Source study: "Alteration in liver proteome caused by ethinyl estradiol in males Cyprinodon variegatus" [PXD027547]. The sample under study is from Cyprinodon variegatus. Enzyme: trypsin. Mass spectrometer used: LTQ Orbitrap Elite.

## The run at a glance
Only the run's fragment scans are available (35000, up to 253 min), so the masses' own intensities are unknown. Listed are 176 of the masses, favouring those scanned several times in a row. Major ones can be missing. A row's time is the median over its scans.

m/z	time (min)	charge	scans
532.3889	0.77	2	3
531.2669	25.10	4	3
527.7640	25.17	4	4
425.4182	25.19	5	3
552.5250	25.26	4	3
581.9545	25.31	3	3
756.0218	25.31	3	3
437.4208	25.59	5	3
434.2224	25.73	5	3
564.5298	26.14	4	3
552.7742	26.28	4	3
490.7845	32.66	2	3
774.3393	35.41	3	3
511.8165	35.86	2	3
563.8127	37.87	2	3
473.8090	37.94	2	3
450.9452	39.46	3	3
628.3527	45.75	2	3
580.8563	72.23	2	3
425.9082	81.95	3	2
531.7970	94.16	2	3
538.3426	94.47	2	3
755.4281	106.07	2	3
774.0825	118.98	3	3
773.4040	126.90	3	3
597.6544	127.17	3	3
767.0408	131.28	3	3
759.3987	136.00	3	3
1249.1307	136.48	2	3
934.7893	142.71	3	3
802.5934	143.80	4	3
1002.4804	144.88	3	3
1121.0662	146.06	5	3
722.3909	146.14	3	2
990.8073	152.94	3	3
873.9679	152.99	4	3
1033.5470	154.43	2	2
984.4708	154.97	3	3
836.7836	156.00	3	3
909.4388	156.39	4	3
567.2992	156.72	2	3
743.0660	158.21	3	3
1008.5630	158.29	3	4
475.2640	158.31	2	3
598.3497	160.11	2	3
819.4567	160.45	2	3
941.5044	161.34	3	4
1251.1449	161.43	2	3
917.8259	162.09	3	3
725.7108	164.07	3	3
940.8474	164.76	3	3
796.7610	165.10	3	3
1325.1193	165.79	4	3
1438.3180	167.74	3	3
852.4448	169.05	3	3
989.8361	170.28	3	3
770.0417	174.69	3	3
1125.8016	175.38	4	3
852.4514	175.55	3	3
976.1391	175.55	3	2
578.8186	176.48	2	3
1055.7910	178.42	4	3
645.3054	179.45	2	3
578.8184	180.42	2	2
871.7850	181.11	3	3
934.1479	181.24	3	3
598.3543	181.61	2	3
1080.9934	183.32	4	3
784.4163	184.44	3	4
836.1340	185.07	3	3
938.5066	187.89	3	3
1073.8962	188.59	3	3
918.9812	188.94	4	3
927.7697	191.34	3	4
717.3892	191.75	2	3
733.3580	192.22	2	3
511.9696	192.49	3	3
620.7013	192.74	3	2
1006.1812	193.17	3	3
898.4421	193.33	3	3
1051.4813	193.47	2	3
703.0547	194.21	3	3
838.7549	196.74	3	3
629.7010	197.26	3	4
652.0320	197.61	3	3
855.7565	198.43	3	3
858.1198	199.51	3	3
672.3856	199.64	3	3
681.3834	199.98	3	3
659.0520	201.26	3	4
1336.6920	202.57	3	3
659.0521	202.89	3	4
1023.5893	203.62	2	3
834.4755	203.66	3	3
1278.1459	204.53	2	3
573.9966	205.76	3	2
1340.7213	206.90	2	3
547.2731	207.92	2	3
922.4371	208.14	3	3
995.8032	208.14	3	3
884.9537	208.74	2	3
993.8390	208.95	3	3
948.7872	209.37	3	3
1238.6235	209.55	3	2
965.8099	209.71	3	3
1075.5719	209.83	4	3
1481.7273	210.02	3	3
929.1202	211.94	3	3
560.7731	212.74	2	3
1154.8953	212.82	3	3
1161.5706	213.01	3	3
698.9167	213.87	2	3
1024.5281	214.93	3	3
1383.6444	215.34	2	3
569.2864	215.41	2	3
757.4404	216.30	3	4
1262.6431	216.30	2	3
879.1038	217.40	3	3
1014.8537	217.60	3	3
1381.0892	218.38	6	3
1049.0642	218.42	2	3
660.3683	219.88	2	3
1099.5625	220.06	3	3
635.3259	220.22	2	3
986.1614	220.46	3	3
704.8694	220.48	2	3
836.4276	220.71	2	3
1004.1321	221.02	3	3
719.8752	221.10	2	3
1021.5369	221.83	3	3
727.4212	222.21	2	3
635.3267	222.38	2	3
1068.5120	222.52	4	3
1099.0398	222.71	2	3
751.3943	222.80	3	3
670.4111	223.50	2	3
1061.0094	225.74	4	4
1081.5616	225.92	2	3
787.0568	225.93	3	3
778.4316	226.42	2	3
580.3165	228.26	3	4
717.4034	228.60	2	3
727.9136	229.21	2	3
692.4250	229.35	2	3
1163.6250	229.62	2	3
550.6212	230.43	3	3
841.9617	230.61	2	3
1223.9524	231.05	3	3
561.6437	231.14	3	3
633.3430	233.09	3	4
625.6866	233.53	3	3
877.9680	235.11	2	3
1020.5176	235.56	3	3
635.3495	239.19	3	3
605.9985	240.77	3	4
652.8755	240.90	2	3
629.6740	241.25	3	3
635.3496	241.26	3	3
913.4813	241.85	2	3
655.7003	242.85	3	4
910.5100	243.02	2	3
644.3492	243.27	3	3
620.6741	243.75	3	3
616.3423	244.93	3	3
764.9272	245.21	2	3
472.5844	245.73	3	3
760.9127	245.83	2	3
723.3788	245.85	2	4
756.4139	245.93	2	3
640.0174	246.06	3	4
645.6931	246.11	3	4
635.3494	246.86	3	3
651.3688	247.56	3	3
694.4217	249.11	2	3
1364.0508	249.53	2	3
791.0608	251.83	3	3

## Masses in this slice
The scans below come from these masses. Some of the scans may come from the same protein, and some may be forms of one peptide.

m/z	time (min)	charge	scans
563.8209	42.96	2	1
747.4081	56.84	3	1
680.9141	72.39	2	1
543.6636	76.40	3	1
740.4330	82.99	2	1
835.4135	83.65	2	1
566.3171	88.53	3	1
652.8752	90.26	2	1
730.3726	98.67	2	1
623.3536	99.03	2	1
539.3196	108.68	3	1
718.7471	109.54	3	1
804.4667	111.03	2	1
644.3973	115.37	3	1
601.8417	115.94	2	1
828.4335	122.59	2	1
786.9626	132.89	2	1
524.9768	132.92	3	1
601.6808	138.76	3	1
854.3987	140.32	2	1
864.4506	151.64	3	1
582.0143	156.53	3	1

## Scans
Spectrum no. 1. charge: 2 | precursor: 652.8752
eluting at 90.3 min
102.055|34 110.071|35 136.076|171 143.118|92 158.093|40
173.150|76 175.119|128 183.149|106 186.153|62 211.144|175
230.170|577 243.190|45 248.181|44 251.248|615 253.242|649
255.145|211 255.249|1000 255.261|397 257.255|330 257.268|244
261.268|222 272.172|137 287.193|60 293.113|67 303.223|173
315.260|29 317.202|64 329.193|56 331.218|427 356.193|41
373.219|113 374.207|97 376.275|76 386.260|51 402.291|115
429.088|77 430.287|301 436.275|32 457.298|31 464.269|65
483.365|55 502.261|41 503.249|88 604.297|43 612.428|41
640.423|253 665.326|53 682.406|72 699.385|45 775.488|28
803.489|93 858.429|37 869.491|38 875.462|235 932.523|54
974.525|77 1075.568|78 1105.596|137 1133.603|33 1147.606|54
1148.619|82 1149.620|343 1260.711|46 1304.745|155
Labelled peaks:
- 102.055: immonium E
- 136.076: immonium Y
- 158.093: y1-NH3
- 175.119: y1
- 230.170: whole tag
- 255.145: y2-NH3
- 272.172: y2
- 303.223: a1
- 331.218: b1
- 356.193: y3-NH3
- 373.219: y3
- 374.207: internal PLY
- 402.291: a2
- 430.287: b2
- 502.261: y4
- 503.249: internal PLYE
- 604.297: internal PLYET
- 612.428: a4
- 640.423: b4
- 665.326: y5
- 775.488: a5
- 803.489: b5
- 858.429: y7-NH3
- 875.462: y7
- 932.523: b6
- 974.525: y8
- 1304.745: p
Sequences that fit:
  (tmt)-TVPLYETPR | almost certain, 99%

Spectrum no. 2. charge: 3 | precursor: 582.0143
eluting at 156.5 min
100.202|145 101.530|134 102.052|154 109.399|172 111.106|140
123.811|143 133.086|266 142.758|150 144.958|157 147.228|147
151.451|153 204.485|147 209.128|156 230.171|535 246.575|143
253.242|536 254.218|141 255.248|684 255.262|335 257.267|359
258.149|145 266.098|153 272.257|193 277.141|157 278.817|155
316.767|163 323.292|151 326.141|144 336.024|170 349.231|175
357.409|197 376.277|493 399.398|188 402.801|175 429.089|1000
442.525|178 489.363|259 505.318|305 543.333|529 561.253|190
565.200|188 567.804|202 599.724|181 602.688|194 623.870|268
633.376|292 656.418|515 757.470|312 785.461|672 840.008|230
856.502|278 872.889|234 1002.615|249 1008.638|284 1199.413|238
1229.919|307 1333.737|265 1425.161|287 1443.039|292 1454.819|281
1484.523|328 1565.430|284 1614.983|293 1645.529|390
Labelled peaks:
- 230.171: whole tag
- 376.277: y1
- 505.318: y2
- 543.333: b3
- 633.376: y3
- 656.418: b4
- 757.470: a5
- 785.461: b5
- 856.502: b6
Sequences that fit:
  (tmt)-IAELEAALAQEK(tmt) | highly likely, 90%

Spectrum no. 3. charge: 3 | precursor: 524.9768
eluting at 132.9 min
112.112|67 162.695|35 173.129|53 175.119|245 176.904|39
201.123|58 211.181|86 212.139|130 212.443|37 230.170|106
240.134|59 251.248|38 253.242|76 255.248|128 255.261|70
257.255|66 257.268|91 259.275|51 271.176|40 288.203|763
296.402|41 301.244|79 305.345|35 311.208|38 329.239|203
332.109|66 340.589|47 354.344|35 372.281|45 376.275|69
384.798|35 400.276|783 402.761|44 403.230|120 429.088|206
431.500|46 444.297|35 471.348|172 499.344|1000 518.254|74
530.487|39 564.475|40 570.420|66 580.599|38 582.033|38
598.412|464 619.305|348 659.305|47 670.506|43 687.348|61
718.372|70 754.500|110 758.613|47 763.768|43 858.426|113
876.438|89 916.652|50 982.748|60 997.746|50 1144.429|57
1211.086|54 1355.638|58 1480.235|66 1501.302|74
Labelled peaks:
- 173.129: internal TV-CO
- 175.119: y1
- 201.123: internal TV
- 230.170: whole tag
- 271.176: y2-NH3
- 288.203: y2
- 301.244: a1
- 329.239: b1
- 332.109: internal TDD
- 372.281: a2
- 400.276: b2
- 403.230: y3
- 471.348: a3
- 499.344: b3
- 518.254: y4
- 570.420: a4
- 598.412: b4
- 619.305: y5
- 718.372: y6
- 754.500: b6
- 858.426: y8-H2O
- 876.438: y8
Sequences that fit:
  (tmt)-VAVVVGTVTDDIR | almost certain, 99%

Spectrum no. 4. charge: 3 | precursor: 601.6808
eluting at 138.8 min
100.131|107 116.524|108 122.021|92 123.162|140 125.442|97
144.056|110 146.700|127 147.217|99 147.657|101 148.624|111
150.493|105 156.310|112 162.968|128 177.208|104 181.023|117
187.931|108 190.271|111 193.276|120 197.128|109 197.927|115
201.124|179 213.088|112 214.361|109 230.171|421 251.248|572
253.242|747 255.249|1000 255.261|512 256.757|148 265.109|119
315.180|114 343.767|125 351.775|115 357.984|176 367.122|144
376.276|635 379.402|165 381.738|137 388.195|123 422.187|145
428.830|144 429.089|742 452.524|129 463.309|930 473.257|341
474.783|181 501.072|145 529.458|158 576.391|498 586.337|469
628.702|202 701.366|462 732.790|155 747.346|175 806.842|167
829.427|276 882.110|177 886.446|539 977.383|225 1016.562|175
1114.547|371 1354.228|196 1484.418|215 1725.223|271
Labelled peaks:
- 230.171: whole tag
- 376.276: y1
- 463.309: y2
- 473.257: b2
- 576.391: y3
- 586.337: b3
- 701.366: b4
- 829.427: b5
- 886.446: b6
- 1114.547: b8
Sequences that fit:
  (tmt)-QDLDQGLDLISK(tmt) | almost certain, 99%

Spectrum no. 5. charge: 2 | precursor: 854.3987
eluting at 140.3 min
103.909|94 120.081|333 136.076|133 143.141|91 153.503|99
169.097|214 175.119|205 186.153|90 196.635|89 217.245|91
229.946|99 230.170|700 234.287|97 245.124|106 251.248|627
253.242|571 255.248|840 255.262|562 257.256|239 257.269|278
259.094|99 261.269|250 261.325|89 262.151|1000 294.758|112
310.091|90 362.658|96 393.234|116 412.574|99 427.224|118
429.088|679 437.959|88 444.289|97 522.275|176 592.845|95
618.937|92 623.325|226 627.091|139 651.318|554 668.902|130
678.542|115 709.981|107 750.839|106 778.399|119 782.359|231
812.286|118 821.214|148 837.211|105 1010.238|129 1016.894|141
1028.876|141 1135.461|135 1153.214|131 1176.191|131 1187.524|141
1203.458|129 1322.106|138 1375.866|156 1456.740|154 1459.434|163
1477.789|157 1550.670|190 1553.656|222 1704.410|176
Labelled peaks:
- 120.081: immonium F
- 136.076: immonium Y
- 175.119: y1
- 230.170: whole tag
- 245.124: y2-NH3
- 262.151: y2
- 393.234: b1
- 522.275: b2
- 623.325: a3
- 651.318: b3
- 782.359: b4
Sequences that fit:
  (tmt)-YEEMFPAFSDSR | almost certain, 99%

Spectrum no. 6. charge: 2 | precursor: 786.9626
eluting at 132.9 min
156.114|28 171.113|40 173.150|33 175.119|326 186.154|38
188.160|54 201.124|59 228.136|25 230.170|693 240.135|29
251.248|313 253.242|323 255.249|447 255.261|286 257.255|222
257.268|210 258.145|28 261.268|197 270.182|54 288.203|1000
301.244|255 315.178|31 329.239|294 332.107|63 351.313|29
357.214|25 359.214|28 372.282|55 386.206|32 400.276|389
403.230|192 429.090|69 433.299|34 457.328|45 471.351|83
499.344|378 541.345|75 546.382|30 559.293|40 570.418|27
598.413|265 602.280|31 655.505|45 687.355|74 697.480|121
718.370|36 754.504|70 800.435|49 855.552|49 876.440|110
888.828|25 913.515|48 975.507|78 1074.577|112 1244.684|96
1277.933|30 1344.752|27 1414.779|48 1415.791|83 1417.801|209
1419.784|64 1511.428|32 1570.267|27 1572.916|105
The same neutral mass as scan 3, in a different charge state and at about the same time. The peaks in common include that scan's b3, b4, b6, y1, y2, y3, y6 and y8.
Labelled peaks:
- 171.113: internal AV
- 175.119: y1
- 201.124: internal TV
- 230.170: whole tag
- 240.135: internal VGT-H2O
- 258.145: internal VGT
- 270.182: internal AVV
- 288.203: y2
- 301.244: a1
- 329.239: b1
- 332.107: internal TDD
- 357.214: internal VVGT
- 372.282: a2
- 386.206: y3-NH3
- 400.276: b2
- 403.230: y3
- 471.351: a3
- 499.344: b3
- 570.418: a4
- 598.413: b4
- 602.280: y5-NH3
- 697.480: b5
- 718.370: y6
- 754.504: b6
- 855.552: b7
- 876.440: y8
- 975.507: y9
- 1074.577: y10
- 1244.684: y12
- 1572.916: p
Sequences that fit:
  (tmt)-VAVVVGTVTDDIR | almost certain, 99%

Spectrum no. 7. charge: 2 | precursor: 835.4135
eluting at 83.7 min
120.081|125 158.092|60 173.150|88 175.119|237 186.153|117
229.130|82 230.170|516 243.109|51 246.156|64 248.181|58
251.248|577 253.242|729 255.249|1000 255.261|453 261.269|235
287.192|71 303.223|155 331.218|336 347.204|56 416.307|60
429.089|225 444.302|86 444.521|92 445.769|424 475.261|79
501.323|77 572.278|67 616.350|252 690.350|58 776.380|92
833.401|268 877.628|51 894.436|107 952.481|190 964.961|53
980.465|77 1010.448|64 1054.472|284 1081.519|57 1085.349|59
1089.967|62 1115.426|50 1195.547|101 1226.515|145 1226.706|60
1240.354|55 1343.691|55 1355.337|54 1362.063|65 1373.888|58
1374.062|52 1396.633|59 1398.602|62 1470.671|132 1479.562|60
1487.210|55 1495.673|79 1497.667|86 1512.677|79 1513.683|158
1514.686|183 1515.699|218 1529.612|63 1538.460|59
Labelled peaks:
- 120.081: immonium F
- 158.092: y1-NH3
- 175.119: y1
- 229.130: y2-NH3
- 230.170: whole tag
- 246.156: y2
- 303.223: a1
- 331.218: b1
- 347.204: y3
- 416.307: a2
- 444.302: b2
- 475.261: y4
- 501.323: b3
- 572.278: y5-NH3
- 616.350: b4
- 690.350: y6
- 776.380: b5
- 833.401: b6
- 894.436: y8
- 952.481: a7
- 980.465: b7
- 1054.472: y9
- 1081.519: b8
- 1226.515: y11
Sequences that fit:
  (tmt)-TLGDC(cam)GFTNQTAR | almost certain, 99%

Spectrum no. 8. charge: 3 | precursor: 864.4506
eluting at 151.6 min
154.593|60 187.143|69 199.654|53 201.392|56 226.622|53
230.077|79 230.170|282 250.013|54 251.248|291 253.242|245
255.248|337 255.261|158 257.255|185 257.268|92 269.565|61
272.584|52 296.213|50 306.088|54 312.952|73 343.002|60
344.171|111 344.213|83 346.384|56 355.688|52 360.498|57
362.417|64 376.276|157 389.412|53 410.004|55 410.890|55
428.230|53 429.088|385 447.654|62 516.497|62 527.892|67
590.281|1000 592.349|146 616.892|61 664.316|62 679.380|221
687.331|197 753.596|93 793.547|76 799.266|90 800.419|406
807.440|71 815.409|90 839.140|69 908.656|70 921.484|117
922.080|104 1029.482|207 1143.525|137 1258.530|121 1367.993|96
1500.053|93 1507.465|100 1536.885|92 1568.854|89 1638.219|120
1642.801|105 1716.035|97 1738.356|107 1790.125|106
Labelled peaks:
- 230.170: whole tag
- 344.213: b1
- 376.276: y1
- 590.281: b3
- 592.349: y3
- 679.380: y4
- 687.331: b4
- 800.419: b5
- 807.440: y5
- 921.484: y6
- 1029.482: b7
- 1143.525: b8
Sequences that fit:
  (tmt)-NMDPLNDNVTTLLNQSTDK(tmt) | almost certain, 99%

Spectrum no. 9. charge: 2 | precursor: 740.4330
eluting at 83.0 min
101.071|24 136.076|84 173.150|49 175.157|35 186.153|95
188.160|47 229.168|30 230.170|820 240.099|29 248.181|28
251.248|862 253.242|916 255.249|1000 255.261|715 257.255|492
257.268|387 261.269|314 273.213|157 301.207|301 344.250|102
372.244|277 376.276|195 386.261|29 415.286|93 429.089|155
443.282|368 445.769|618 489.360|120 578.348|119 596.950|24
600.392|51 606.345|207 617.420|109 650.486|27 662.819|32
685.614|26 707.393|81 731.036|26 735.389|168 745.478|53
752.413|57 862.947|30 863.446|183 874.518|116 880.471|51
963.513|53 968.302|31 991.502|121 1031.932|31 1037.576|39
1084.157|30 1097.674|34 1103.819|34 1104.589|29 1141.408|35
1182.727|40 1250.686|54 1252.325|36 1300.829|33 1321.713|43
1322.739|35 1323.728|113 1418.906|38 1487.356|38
Labelled peaks:
- 101.071: immonium Q
- 136.076: immonium Y
- 230.170: whole tag
- 273.213: a1
- 301.207: b1
- 344.250: a2
- 372.244: b2
- 376.276: y1
- 415.286: a3
- 443.282: b3
- 489.360: y2
- 578.348: a4
- 600.392: y3-NH3
- 606.345: b4
- 617.420: y3
- 707.393: a5
- 735.389: b5
- 745.478: y4
- 863.446: b6
- 874.518: y5
- 963.513: a7
- 991.502: b7
- 1037.576: y6
- 1104.589: b8
Sequences that fit:
  (tmt)-AAAYEQQLK(tmt) | almost certain, 99%

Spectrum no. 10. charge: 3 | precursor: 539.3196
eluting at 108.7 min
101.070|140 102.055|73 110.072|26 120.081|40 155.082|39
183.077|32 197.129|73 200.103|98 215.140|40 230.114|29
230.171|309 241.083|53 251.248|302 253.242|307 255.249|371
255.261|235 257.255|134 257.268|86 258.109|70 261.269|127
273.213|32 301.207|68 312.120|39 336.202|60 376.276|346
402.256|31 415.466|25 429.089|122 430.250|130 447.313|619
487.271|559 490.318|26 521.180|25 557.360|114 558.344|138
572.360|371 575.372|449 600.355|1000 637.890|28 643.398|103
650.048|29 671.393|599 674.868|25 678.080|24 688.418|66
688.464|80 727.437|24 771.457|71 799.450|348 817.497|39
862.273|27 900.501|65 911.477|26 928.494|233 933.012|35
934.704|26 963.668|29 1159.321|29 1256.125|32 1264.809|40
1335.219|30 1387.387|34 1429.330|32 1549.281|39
Labelled peaks:
- 101.070: immonium Q
- 102.055: immonium E
- 200.103: internal AQ
- 230.114: internal QE-CO
- 230.171: whole tag
- 258.109: internal QE
- 273.213: a1
- 301.207: b1
- 376.276: y1
- 402.256: a2
- 430.250: b2
- 447.313: y2
- 487.271: b3
- 557.360: y3-H2O
- 558.344: y3-NH3
- 572.360: a4
- 575.372: y3
- 600.355: b4
- 643.398: a5
- 671.393: b5
- 771.457: a6
- 799.450: b6
- 817.497: y5
- 900.501: a7
- 928.494: b7
Sequences that fit:
  (tmt)-AEGLAQELQAK(tmt) | almost certain, 99%

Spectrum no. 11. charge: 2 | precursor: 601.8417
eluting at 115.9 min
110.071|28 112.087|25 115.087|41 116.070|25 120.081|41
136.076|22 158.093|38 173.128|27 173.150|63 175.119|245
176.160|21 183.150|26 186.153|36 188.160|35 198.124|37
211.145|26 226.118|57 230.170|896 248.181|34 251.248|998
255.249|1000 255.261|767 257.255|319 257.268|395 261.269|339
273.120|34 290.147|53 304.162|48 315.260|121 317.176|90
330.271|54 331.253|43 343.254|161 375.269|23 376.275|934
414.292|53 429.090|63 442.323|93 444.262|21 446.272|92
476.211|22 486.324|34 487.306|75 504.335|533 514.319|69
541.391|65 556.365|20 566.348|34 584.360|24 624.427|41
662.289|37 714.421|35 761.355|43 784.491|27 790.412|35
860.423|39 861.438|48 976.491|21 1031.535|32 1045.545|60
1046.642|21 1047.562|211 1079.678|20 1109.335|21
Labelled peaks:
- 112.087: immonium R-NH3
- 158.093: y1-NH3
- 175.119: y1
- 230.170: whole tag
- 273.120: y2-NH3
- 290.147: y2
- 315.260: a1
- 343.254: b1
- 442.323: b2
- 476.211: y4
- 541.391: b3
- 662.289: y5
- 761.355: y6
- 784.491: b5
- 860.423: y7
Sequences that fit:
  (tmt)-LVVWGEDR | highly likely, 90%

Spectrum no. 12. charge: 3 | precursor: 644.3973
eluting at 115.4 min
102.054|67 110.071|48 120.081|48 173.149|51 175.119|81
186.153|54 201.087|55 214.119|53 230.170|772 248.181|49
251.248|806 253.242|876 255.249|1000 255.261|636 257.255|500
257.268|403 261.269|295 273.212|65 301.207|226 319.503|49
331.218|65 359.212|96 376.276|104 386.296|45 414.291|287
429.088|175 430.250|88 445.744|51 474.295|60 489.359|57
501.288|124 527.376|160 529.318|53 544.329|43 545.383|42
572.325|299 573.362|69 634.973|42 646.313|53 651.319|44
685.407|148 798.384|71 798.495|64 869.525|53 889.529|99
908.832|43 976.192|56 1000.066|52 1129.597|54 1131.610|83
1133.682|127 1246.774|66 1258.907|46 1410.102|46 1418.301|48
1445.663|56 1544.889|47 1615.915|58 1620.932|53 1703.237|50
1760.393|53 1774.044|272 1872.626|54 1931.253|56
Labelled peaks:
- 102.054: immonium E
- 230.170: whole tag
- 331.218: a1
- 359.212: b1
- 376.276: y1
- 430.250: b2
- 501.288: b3
- 544.329: a4
- 572.325: b4
- 685.407: b5
- 798.495: b6
- 869.525: b7
- 1133.682: y6
- 1246.774: y7
Sequences that fit:
  (tmt)-EAAALIAEAEK(tmt)K(tmt) | highly likely, 90%

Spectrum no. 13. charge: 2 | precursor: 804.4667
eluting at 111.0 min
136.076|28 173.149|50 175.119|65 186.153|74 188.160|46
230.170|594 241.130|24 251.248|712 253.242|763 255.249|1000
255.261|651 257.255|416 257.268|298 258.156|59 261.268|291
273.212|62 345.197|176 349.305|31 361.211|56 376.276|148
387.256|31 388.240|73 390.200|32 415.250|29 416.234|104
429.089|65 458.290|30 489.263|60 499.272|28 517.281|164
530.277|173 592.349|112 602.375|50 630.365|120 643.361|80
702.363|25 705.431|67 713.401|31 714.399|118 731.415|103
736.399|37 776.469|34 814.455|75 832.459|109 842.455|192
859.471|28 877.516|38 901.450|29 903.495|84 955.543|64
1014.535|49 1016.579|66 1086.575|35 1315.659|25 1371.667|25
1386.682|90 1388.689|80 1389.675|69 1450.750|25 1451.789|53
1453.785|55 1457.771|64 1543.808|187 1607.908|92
Labelled peaks:
- 230.170: whole tag
- 345.197: b1
- 376.276: y1
- 388.240: a2
- 416.234: b2
- 499.272: b3-H2O
- 517.281: b3
- 592.349: y3
- 630.365: b4
- 705.431: y4
- 713.401: b5-H2O
- 731.415: b5
- 776.469: y5
- 814.455: b6-H2O
- 832.459: b6
- 877.516: y6
- 903.495: b7
- 1016.579: b8
Sequences that fit:
  (tmt)-DATLTTALSEK(tmt) | almost certain, 99%
Likely co-fragmented peptide: (tmt)-GQDLAQIMAEM(ox)R (2+), giving y1 175.119, b2 415.250, b3 530.277, b4 643.361, b5 714.399, b6 842.455, b7 955.543, b8 1086.575

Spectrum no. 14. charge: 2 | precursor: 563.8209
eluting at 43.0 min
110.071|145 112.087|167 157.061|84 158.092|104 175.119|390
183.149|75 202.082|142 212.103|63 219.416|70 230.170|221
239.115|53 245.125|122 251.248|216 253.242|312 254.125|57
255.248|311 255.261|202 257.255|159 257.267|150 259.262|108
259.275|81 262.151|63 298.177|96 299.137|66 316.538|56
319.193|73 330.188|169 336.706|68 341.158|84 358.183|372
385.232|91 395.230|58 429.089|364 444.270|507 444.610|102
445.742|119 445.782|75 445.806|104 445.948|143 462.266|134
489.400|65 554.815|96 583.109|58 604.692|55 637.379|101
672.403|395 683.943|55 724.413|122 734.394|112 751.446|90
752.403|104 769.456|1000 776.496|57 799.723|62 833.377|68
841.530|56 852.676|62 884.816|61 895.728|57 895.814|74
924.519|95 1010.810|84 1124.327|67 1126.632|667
Labelled peaks:
- 112.087: immonium R-NH3
- 158.092: y1-NH3
- 175.119: y1
- 202.082: b2
- 245.125: y2-NH3
- 262.151: y2
- 298.177: internal PIS
- 330.188: a3
- 336.706: y6²⁺
- 341.158: b3-NH3
- 358.183: b3
- 385.232: y7²⁺
- 395.230: internal PPIS
- 462.266: y4
- 554.815: p-H2O²⁺
- 672.403: y6
- 724.413: a7
- 734.394: b7-H2O
- 751.446: y7-H2O
- 752.403: b7
- 769.456: y7
- 1126.632: p
Sequences that fit:
  SNRPPISISR | almost certain, 99%

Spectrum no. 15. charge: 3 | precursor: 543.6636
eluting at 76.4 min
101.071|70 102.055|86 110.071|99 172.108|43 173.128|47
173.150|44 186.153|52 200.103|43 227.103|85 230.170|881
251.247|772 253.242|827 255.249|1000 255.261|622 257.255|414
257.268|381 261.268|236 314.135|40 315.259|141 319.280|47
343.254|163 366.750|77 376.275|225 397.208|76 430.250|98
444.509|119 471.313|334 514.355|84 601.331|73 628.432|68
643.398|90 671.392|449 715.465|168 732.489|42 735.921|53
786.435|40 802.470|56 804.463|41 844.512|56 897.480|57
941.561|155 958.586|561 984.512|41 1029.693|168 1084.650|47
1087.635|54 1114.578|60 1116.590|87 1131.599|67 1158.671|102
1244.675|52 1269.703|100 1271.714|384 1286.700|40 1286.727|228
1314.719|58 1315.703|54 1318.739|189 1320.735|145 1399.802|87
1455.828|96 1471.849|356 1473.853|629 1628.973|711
Labelled peaks:
- 101.071: immonium Q
- 102.055: immonium E
- 230.170: whole tag
- 314.135: internal PES
- 315.259: a1
- 343.254: b1
- 366.750: y4²⁺
- 376.275: y1
- 471.313: b2
- 514.355: a3
- 628.432: y3-NH3
- 643.398: a4
- 671.392: b4
- 715.465: y4-NH3
- 732.489: y4
- 844.512: y5-NH3
- 897.480: b6
- 941.561: y6-NH3
- 958.586: y6
- 984.512: b7
- 1087.635: y7
- 1158.671: y8
- 1269.703: y9-NH3
- 1286.727: y9
- 1628.973: p
Sequences that fit:
  (tmt)-LQAEPESLRK(tmt) | almost certain, 99%

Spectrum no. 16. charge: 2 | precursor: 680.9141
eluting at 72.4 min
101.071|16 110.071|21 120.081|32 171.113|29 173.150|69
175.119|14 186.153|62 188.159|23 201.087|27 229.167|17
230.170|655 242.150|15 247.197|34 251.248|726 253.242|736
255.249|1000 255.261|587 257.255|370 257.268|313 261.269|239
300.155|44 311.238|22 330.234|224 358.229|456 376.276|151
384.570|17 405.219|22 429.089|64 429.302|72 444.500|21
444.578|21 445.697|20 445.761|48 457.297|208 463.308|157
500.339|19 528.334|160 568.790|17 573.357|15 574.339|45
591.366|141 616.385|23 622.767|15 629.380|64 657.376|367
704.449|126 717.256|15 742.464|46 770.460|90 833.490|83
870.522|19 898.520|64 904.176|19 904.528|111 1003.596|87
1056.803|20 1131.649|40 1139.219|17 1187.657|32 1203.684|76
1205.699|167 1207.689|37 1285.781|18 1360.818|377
Labelled peaks:
- 101.071: immonium Q
- 230.170: whole tag
- 300.155: internal VAE
- 330.234: a1
- 358.229: b1
- 376.276: y1
- 429.302: a2
- 457.297: b2
- 463.308: y2
- 500.339: a3
- 528.334: b3
- 573.357: y3-H2O
- 574.339: y3-NH3
- 591.366: y3
- 629.380: a4
- 657.376: b4
- 704.449: y4
- 742.464: a5
- 770.460: b5
- 833.490: y5
- 870.522: a6
- 898.520: b6
- 904.528: y6
- 1003.596: y7
- 1360.818: p
Sequences that fit:
  (tmt)-QVAEIQSK(tmt) | almost certain, 99%

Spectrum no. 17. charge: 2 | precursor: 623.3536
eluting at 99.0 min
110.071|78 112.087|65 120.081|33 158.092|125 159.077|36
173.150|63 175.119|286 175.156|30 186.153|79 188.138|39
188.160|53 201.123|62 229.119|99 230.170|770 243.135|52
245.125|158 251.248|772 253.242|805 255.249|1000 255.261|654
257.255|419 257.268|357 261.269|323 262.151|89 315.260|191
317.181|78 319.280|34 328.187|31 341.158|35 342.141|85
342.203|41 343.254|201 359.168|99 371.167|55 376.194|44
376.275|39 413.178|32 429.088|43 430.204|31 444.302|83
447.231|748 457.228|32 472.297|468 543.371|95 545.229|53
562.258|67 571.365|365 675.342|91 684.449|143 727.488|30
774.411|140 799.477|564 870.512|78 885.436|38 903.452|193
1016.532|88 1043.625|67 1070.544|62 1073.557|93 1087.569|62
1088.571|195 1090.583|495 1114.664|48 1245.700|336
Labelled peaks:
- 112.087: immonium R-NH3
- 158.092: y1-NH3
- 175.119: y1
- 230.170: whole tag
- 245.125: y2-NH3
- 262.151: y2
- 315.260: a1
- 328.187: internal VLD
- 342.203: internal EVL
- 343.254: b1
- 359.168: y3-NH3
- 376.194: y3
- 430.204: y4-NH3
- 444.302: a2
- 447.231: y4
- 457.228: internal EVLD
- 472.297: b2
- 543.371: a3
- 545.229: y5-NH3
- 562.258: y5
- 571.365: b3
- 675.342: y6
- 684.449: b4
- 774.411: y7
- 799.477: b5
- 870.512: b6
- 885.436: y8-H2O
- 903.452: y8
- 1245.700: p
Sequences that fit:
  (tmt)-LEVLDANSR | almost certain, 99%

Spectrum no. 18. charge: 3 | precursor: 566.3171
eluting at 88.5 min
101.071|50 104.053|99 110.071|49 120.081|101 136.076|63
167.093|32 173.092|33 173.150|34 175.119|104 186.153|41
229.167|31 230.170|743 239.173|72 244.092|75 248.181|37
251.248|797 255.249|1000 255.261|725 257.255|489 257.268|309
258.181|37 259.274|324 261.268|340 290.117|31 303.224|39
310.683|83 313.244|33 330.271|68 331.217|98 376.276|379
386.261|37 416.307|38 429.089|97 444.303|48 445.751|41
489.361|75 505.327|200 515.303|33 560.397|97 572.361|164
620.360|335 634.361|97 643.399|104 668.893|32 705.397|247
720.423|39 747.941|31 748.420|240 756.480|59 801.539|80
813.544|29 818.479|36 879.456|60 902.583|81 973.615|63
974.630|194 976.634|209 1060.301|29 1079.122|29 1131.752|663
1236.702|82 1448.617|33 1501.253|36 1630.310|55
Labelled peaks:
- 101.071: immonium Q
- 104.053: immonium M
- 120.081: immonium F
- 230.170: whole tag
- 310.683: b3²⁺
- 330.271: a1
- 376.276: y1
- 505.327: b2
- 620.360: b3
- 634.361: y3
- 705.397: y4
- 720.423: a4
- 748.420: b4
- 818.479: y5
- 879.456: b5
Sequences that fit:
  K(tmt)FDQMLAEEK(tmt) | highly likely, 90%
  (tmt)-KFDQMLAEEK(tmt) | less likely, 5%
The doubt is over which residue is modified.

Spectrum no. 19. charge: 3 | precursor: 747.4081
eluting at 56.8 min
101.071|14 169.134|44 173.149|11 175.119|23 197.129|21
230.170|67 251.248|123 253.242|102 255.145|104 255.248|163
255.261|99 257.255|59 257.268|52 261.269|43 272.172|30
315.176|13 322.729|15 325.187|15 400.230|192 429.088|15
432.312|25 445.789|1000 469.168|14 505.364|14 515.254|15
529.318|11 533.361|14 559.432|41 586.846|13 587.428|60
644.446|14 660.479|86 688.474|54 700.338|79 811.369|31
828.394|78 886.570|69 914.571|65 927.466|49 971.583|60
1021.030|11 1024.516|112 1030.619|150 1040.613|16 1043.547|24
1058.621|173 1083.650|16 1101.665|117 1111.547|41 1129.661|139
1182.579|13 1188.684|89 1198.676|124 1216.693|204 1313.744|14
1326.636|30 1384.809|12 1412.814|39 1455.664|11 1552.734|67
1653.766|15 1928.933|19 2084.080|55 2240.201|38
Labelled peaks:
- 101.071: immonium Q
- 169.134: internal PV-CO
- 175.119: y1
- 197.129: internal PV
- 230.170: whole tag
- 255.145: y2-NH3
- 272.172: y2
- 325.187: internal PVQ
- 400.230: y4
- 515.254: y5
- 559.432: a1
- 587.428: b1
- 660.479: a2
- 688.474: b2
- 700.338: y7
- 811.369: y8-NH3
- 828.394: y8
- 886.570: a4
- 914.571: b4
- 927.466: y9
- 971.583: b5
- 1024.516: y10
- 1040.613: b6-H2O
- 1058.621: b6
- 1101.665: a7
- 1111.547: y11
- 1129.661: b7
- 1182.579: y12
- 1198.676: b8-H2O
- 1216.693: b8
- 1313.744: b9
- 1326.636: y14
- 1412.814: b10
- 1552.734: y16
- 2240.201: p
Sequences that fit:
  (tmt)-K(tmt)TPEGSASPVQGQDGAPR | almost certain, 99%

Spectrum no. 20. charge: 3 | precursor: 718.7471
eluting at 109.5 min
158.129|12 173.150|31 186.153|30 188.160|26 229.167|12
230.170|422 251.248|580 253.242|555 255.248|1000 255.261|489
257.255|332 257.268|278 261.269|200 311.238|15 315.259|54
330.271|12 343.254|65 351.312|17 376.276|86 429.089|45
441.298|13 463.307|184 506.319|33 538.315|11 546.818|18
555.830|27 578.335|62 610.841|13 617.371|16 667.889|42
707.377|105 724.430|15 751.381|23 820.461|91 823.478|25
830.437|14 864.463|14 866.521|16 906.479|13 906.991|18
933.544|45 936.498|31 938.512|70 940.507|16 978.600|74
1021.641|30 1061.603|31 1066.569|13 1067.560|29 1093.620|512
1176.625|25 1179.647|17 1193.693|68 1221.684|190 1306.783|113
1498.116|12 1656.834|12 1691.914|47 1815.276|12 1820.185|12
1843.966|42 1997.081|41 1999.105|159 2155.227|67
Labelled peaks:
- 230.170: whole tag
- 315.259: a1
- 343.254: b1
- 376.276: y1
- 463.307: y2
- 506.319: b2
- 538.315: b5-H2O²⁺
- 578.335: y3
- 667.889: b7²⁺
- 707.377: y4
- 724.430: b8²⁺
- 751.381: internal YK(tmt)DD
- 820.461: y5
- 933.544: y6
- 978.600: b4
- 1061.603: y7
- 1093.620: b5
- 1176.625: y8
- 1193.693: a6
- 1221.684: b6
- 1691.914: b10
Sequences that fit:
  (tmt)-LYK(tmt)DDQLLEDSK(tmt) | almost certain, 99%

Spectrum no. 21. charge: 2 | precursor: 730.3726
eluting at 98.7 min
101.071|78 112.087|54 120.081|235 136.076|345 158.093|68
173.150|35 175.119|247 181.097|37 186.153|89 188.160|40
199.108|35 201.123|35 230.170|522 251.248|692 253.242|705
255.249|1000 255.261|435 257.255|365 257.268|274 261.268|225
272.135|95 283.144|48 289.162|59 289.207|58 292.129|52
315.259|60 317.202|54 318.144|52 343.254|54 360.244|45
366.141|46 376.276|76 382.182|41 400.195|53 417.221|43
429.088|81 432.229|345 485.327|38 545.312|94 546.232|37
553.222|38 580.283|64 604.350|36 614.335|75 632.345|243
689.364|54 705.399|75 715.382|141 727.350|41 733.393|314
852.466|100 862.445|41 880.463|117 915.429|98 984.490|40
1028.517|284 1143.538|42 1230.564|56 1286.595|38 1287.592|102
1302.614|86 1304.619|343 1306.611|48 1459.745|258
Labelled peaks:
- 101.071: immonium Q
- 112.087: immonium R-NH3
- 120.081: immonium F
- 136.076: immonium Y
- 158.093: y1-NH3
- 175.119: y1
- 230.170: whole tag
- 272.135: y2-NH3
- 289.162: y2
- 289.207: a1
- 317.202: b1
- 400.195: y3-NH3
- 417.221: y3
- 432.229: b2
- 545.312: b3
- 580.283: y4
- 604.350: a4
- 614.335: b4-H2O
- 632.345: b4
- 705.399: a5
- 715.382: b5-H2O
- 727.350: y5
- 733.393: b5
- 852.466: a6
- 862.445: b6-H2O
- 880.463: b6
- 915.429: y7
- 1028.517: y8
- 1143.538: y9
- 1459.745: p
Sequences that fit:
  (tmt)-SDLSTFYQNR | almost certain, 99%

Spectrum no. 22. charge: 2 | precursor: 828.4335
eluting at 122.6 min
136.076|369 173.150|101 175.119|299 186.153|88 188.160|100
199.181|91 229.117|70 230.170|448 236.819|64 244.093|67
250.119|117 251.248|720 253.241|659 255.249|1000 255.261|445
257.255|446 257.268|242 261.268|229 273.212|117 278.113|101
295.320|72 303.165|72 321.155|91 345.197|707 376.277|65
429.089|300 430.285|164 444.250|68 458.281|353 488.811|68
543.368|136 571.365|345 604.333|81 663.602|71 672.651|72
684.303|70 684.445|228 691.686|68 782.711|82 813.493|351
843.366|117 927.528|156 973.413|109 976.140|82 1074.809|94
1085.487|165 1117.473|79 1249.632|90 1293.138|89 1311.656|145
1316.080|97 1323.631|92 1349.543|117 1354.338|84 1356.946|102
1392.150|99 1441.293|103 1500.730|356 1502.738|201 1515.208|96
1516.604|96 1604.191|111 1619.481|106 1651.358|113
Labelled peaks:
- 136.076: immonium Y
- 175.119: y1
- 230.170: whole tag
- 321.155: y2-NH3
- 345.197: b1
- 430.285: a2
- 458.281: b2
- 543.368: a3
- 571.365: b3
- 684.445: b4
- 813.493: b5
- 843.366: y6
- 927.528: b6
- 1085.487: y8
- 1311.656: y10
Sequences that fit:
  (tmt)-DLLLENYNNYR | almost certain, 99%

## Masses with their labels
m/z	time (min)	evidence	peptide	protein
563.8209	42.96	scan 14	SNRPPISISR	Ribosomal protein L18 (A0A3Q2CMU1)
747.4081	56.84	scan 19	(tmt)-K(tmt)TPEGSASPVQGQDGAPR	Mitochondrial import receptor subunit TOM70 (A0A3Q2E7Z0)
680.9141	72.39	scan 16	(tmt)-QVAEIQSK(tmt)	Lamin B1 (A0A3Q2D1P1)
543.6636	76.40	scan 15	(tmt)-LQAEPESLRK(tmt)	Clathrin light chain (A0A3Q2G3M1)
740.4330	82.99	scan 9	(tmt)-AAAYEQQLK(tmt)	Mitochondrial import receptor subunit TOM70 (A0A3Q2E7Z0)
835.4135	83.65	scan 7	(tmt)-TLGDC(cam)GFTNQTAR	Elongin-B (A0A3Q2CGI2)
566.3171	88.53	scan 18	K(tmt)FDQMLAEEK(tmt) (site uncertain)	Myosin-9 (A0A3Q2DV74)
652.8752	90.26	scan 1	(tmt)-TVPLYETPR	DNA damage-binding protein 1 (A0A3Q2G2R5)
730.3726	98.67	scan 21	(tmt)-SDLSTFYQNR	Mitochondrial import receptor subunit TOM70 (A0A3Q2E7Z0)
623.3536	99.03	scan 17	(tmt)-LEVLDANSR	Clathrin light chain (A0A3Q2G3M1)
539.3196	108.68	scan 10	(tmt)-AEGLAQELQAK(tmt)	Myosin-9 (A0A3Q2DV74)
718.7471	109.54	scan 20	(tmt)-LYK(tmt)DDQLLEDSK(tmt)	Elongin-B (A0A3Q2CGI2)
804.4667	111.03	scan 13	(tmt)-DATLTTALSEK(tmt)	Lamin B1 (A0A3Q2D1P1)
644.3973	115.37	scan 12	(tmt)-EAAALIAEAEK(tmt)K(tmt)	N-ethylmaleimide-sensitive factor attachment protein, alpha b (A0A3Q2G9D7)
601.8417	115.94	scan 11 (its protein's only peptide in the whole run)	(tmt)-LVVWGEDR	Methylcrotonoyl-CoA carboxylase subunit alpha, mitochondrial (A0A3Q2GJS0) (rests on one peptide)
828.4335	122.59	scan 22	(tmt)-DLLLENYNNYR	Myosin-9 (A0A3Q2DV74)
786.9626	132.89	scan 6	(tmt)-VAVVVGTVTDDIR	Ribosomal protein L18 (A0A3Q2CMU1)
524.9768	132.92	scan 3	(tmt)-VAVVVGTVTDDIR	Ribosomal protein L18 (A0A3Q2CMU1)
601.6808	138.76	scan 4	(tmt)-QDLDQGLDLISK(tmt)	Mitochondrial import receptor subunit TOM70 (A0A3Q2E7Z0)
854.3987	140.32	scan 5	(tmt)-YEEMFPAFSDSR	N-ethylmaleimide-sensitive factor attachment protein, alpha b (A0A3Q2G9D7)
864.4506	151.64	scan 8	(tmt)-NMDPLNDNVTTLLNQSTDK(tmt)	Myosin-9 (A0A3Q2DV74)
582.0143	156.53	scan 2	(tmt)-IAELEAALAQEK(tmt)	Lamin B1 (A0A3Q2D1P1)

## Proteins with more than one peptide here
- Scans 2, 13 and 16: 3 peptides of Lamin B1 (A0A3Q2D1P1). These scans cover residues 143-153, 318-329 and 342-349 of its 578 residues.
- Scans 3, 6 and 14: 2 peptides of Ribosomal protein L18 (A0A3Q2CMU1). These scans cover residues 57-66 and 80-92 of its 189 residues.
- Scans 4, 9, 19 and 21: 4 peptides of Mitochondrial import receptor subunit TOM70 (A0A3Q2E7Z0). These scans cover residues 53-70, 120-138 and 495-506 of its 578 residues.
- Scans 5 and 12: 2 peptides of N-ethylmaleimide-sensitive factor attachment protein, alpha b (A0A3Q2G9D7). These scans cover residues 9-20 and 228-239 of its 295 residues.
- Scans 7 and 20: 2 peptides of Elongin-B (A0A3Q2CGI2). These scans cover residues 39-63 of its 114 residues.
- Scans 8, 10, 18 and 22: 4 peptides of Myosin-9 (A0A3Q2DV74). These scans cover residues 292-302, 589-607, 1249-1259 and 1444-1453 of its 1697 residues.
- Scans 15 and 17: 2 peptides of Clathrin light chain (A0A3Q2G3M1). These scans cover residues 87-96 and 105-113 of its 232 residues.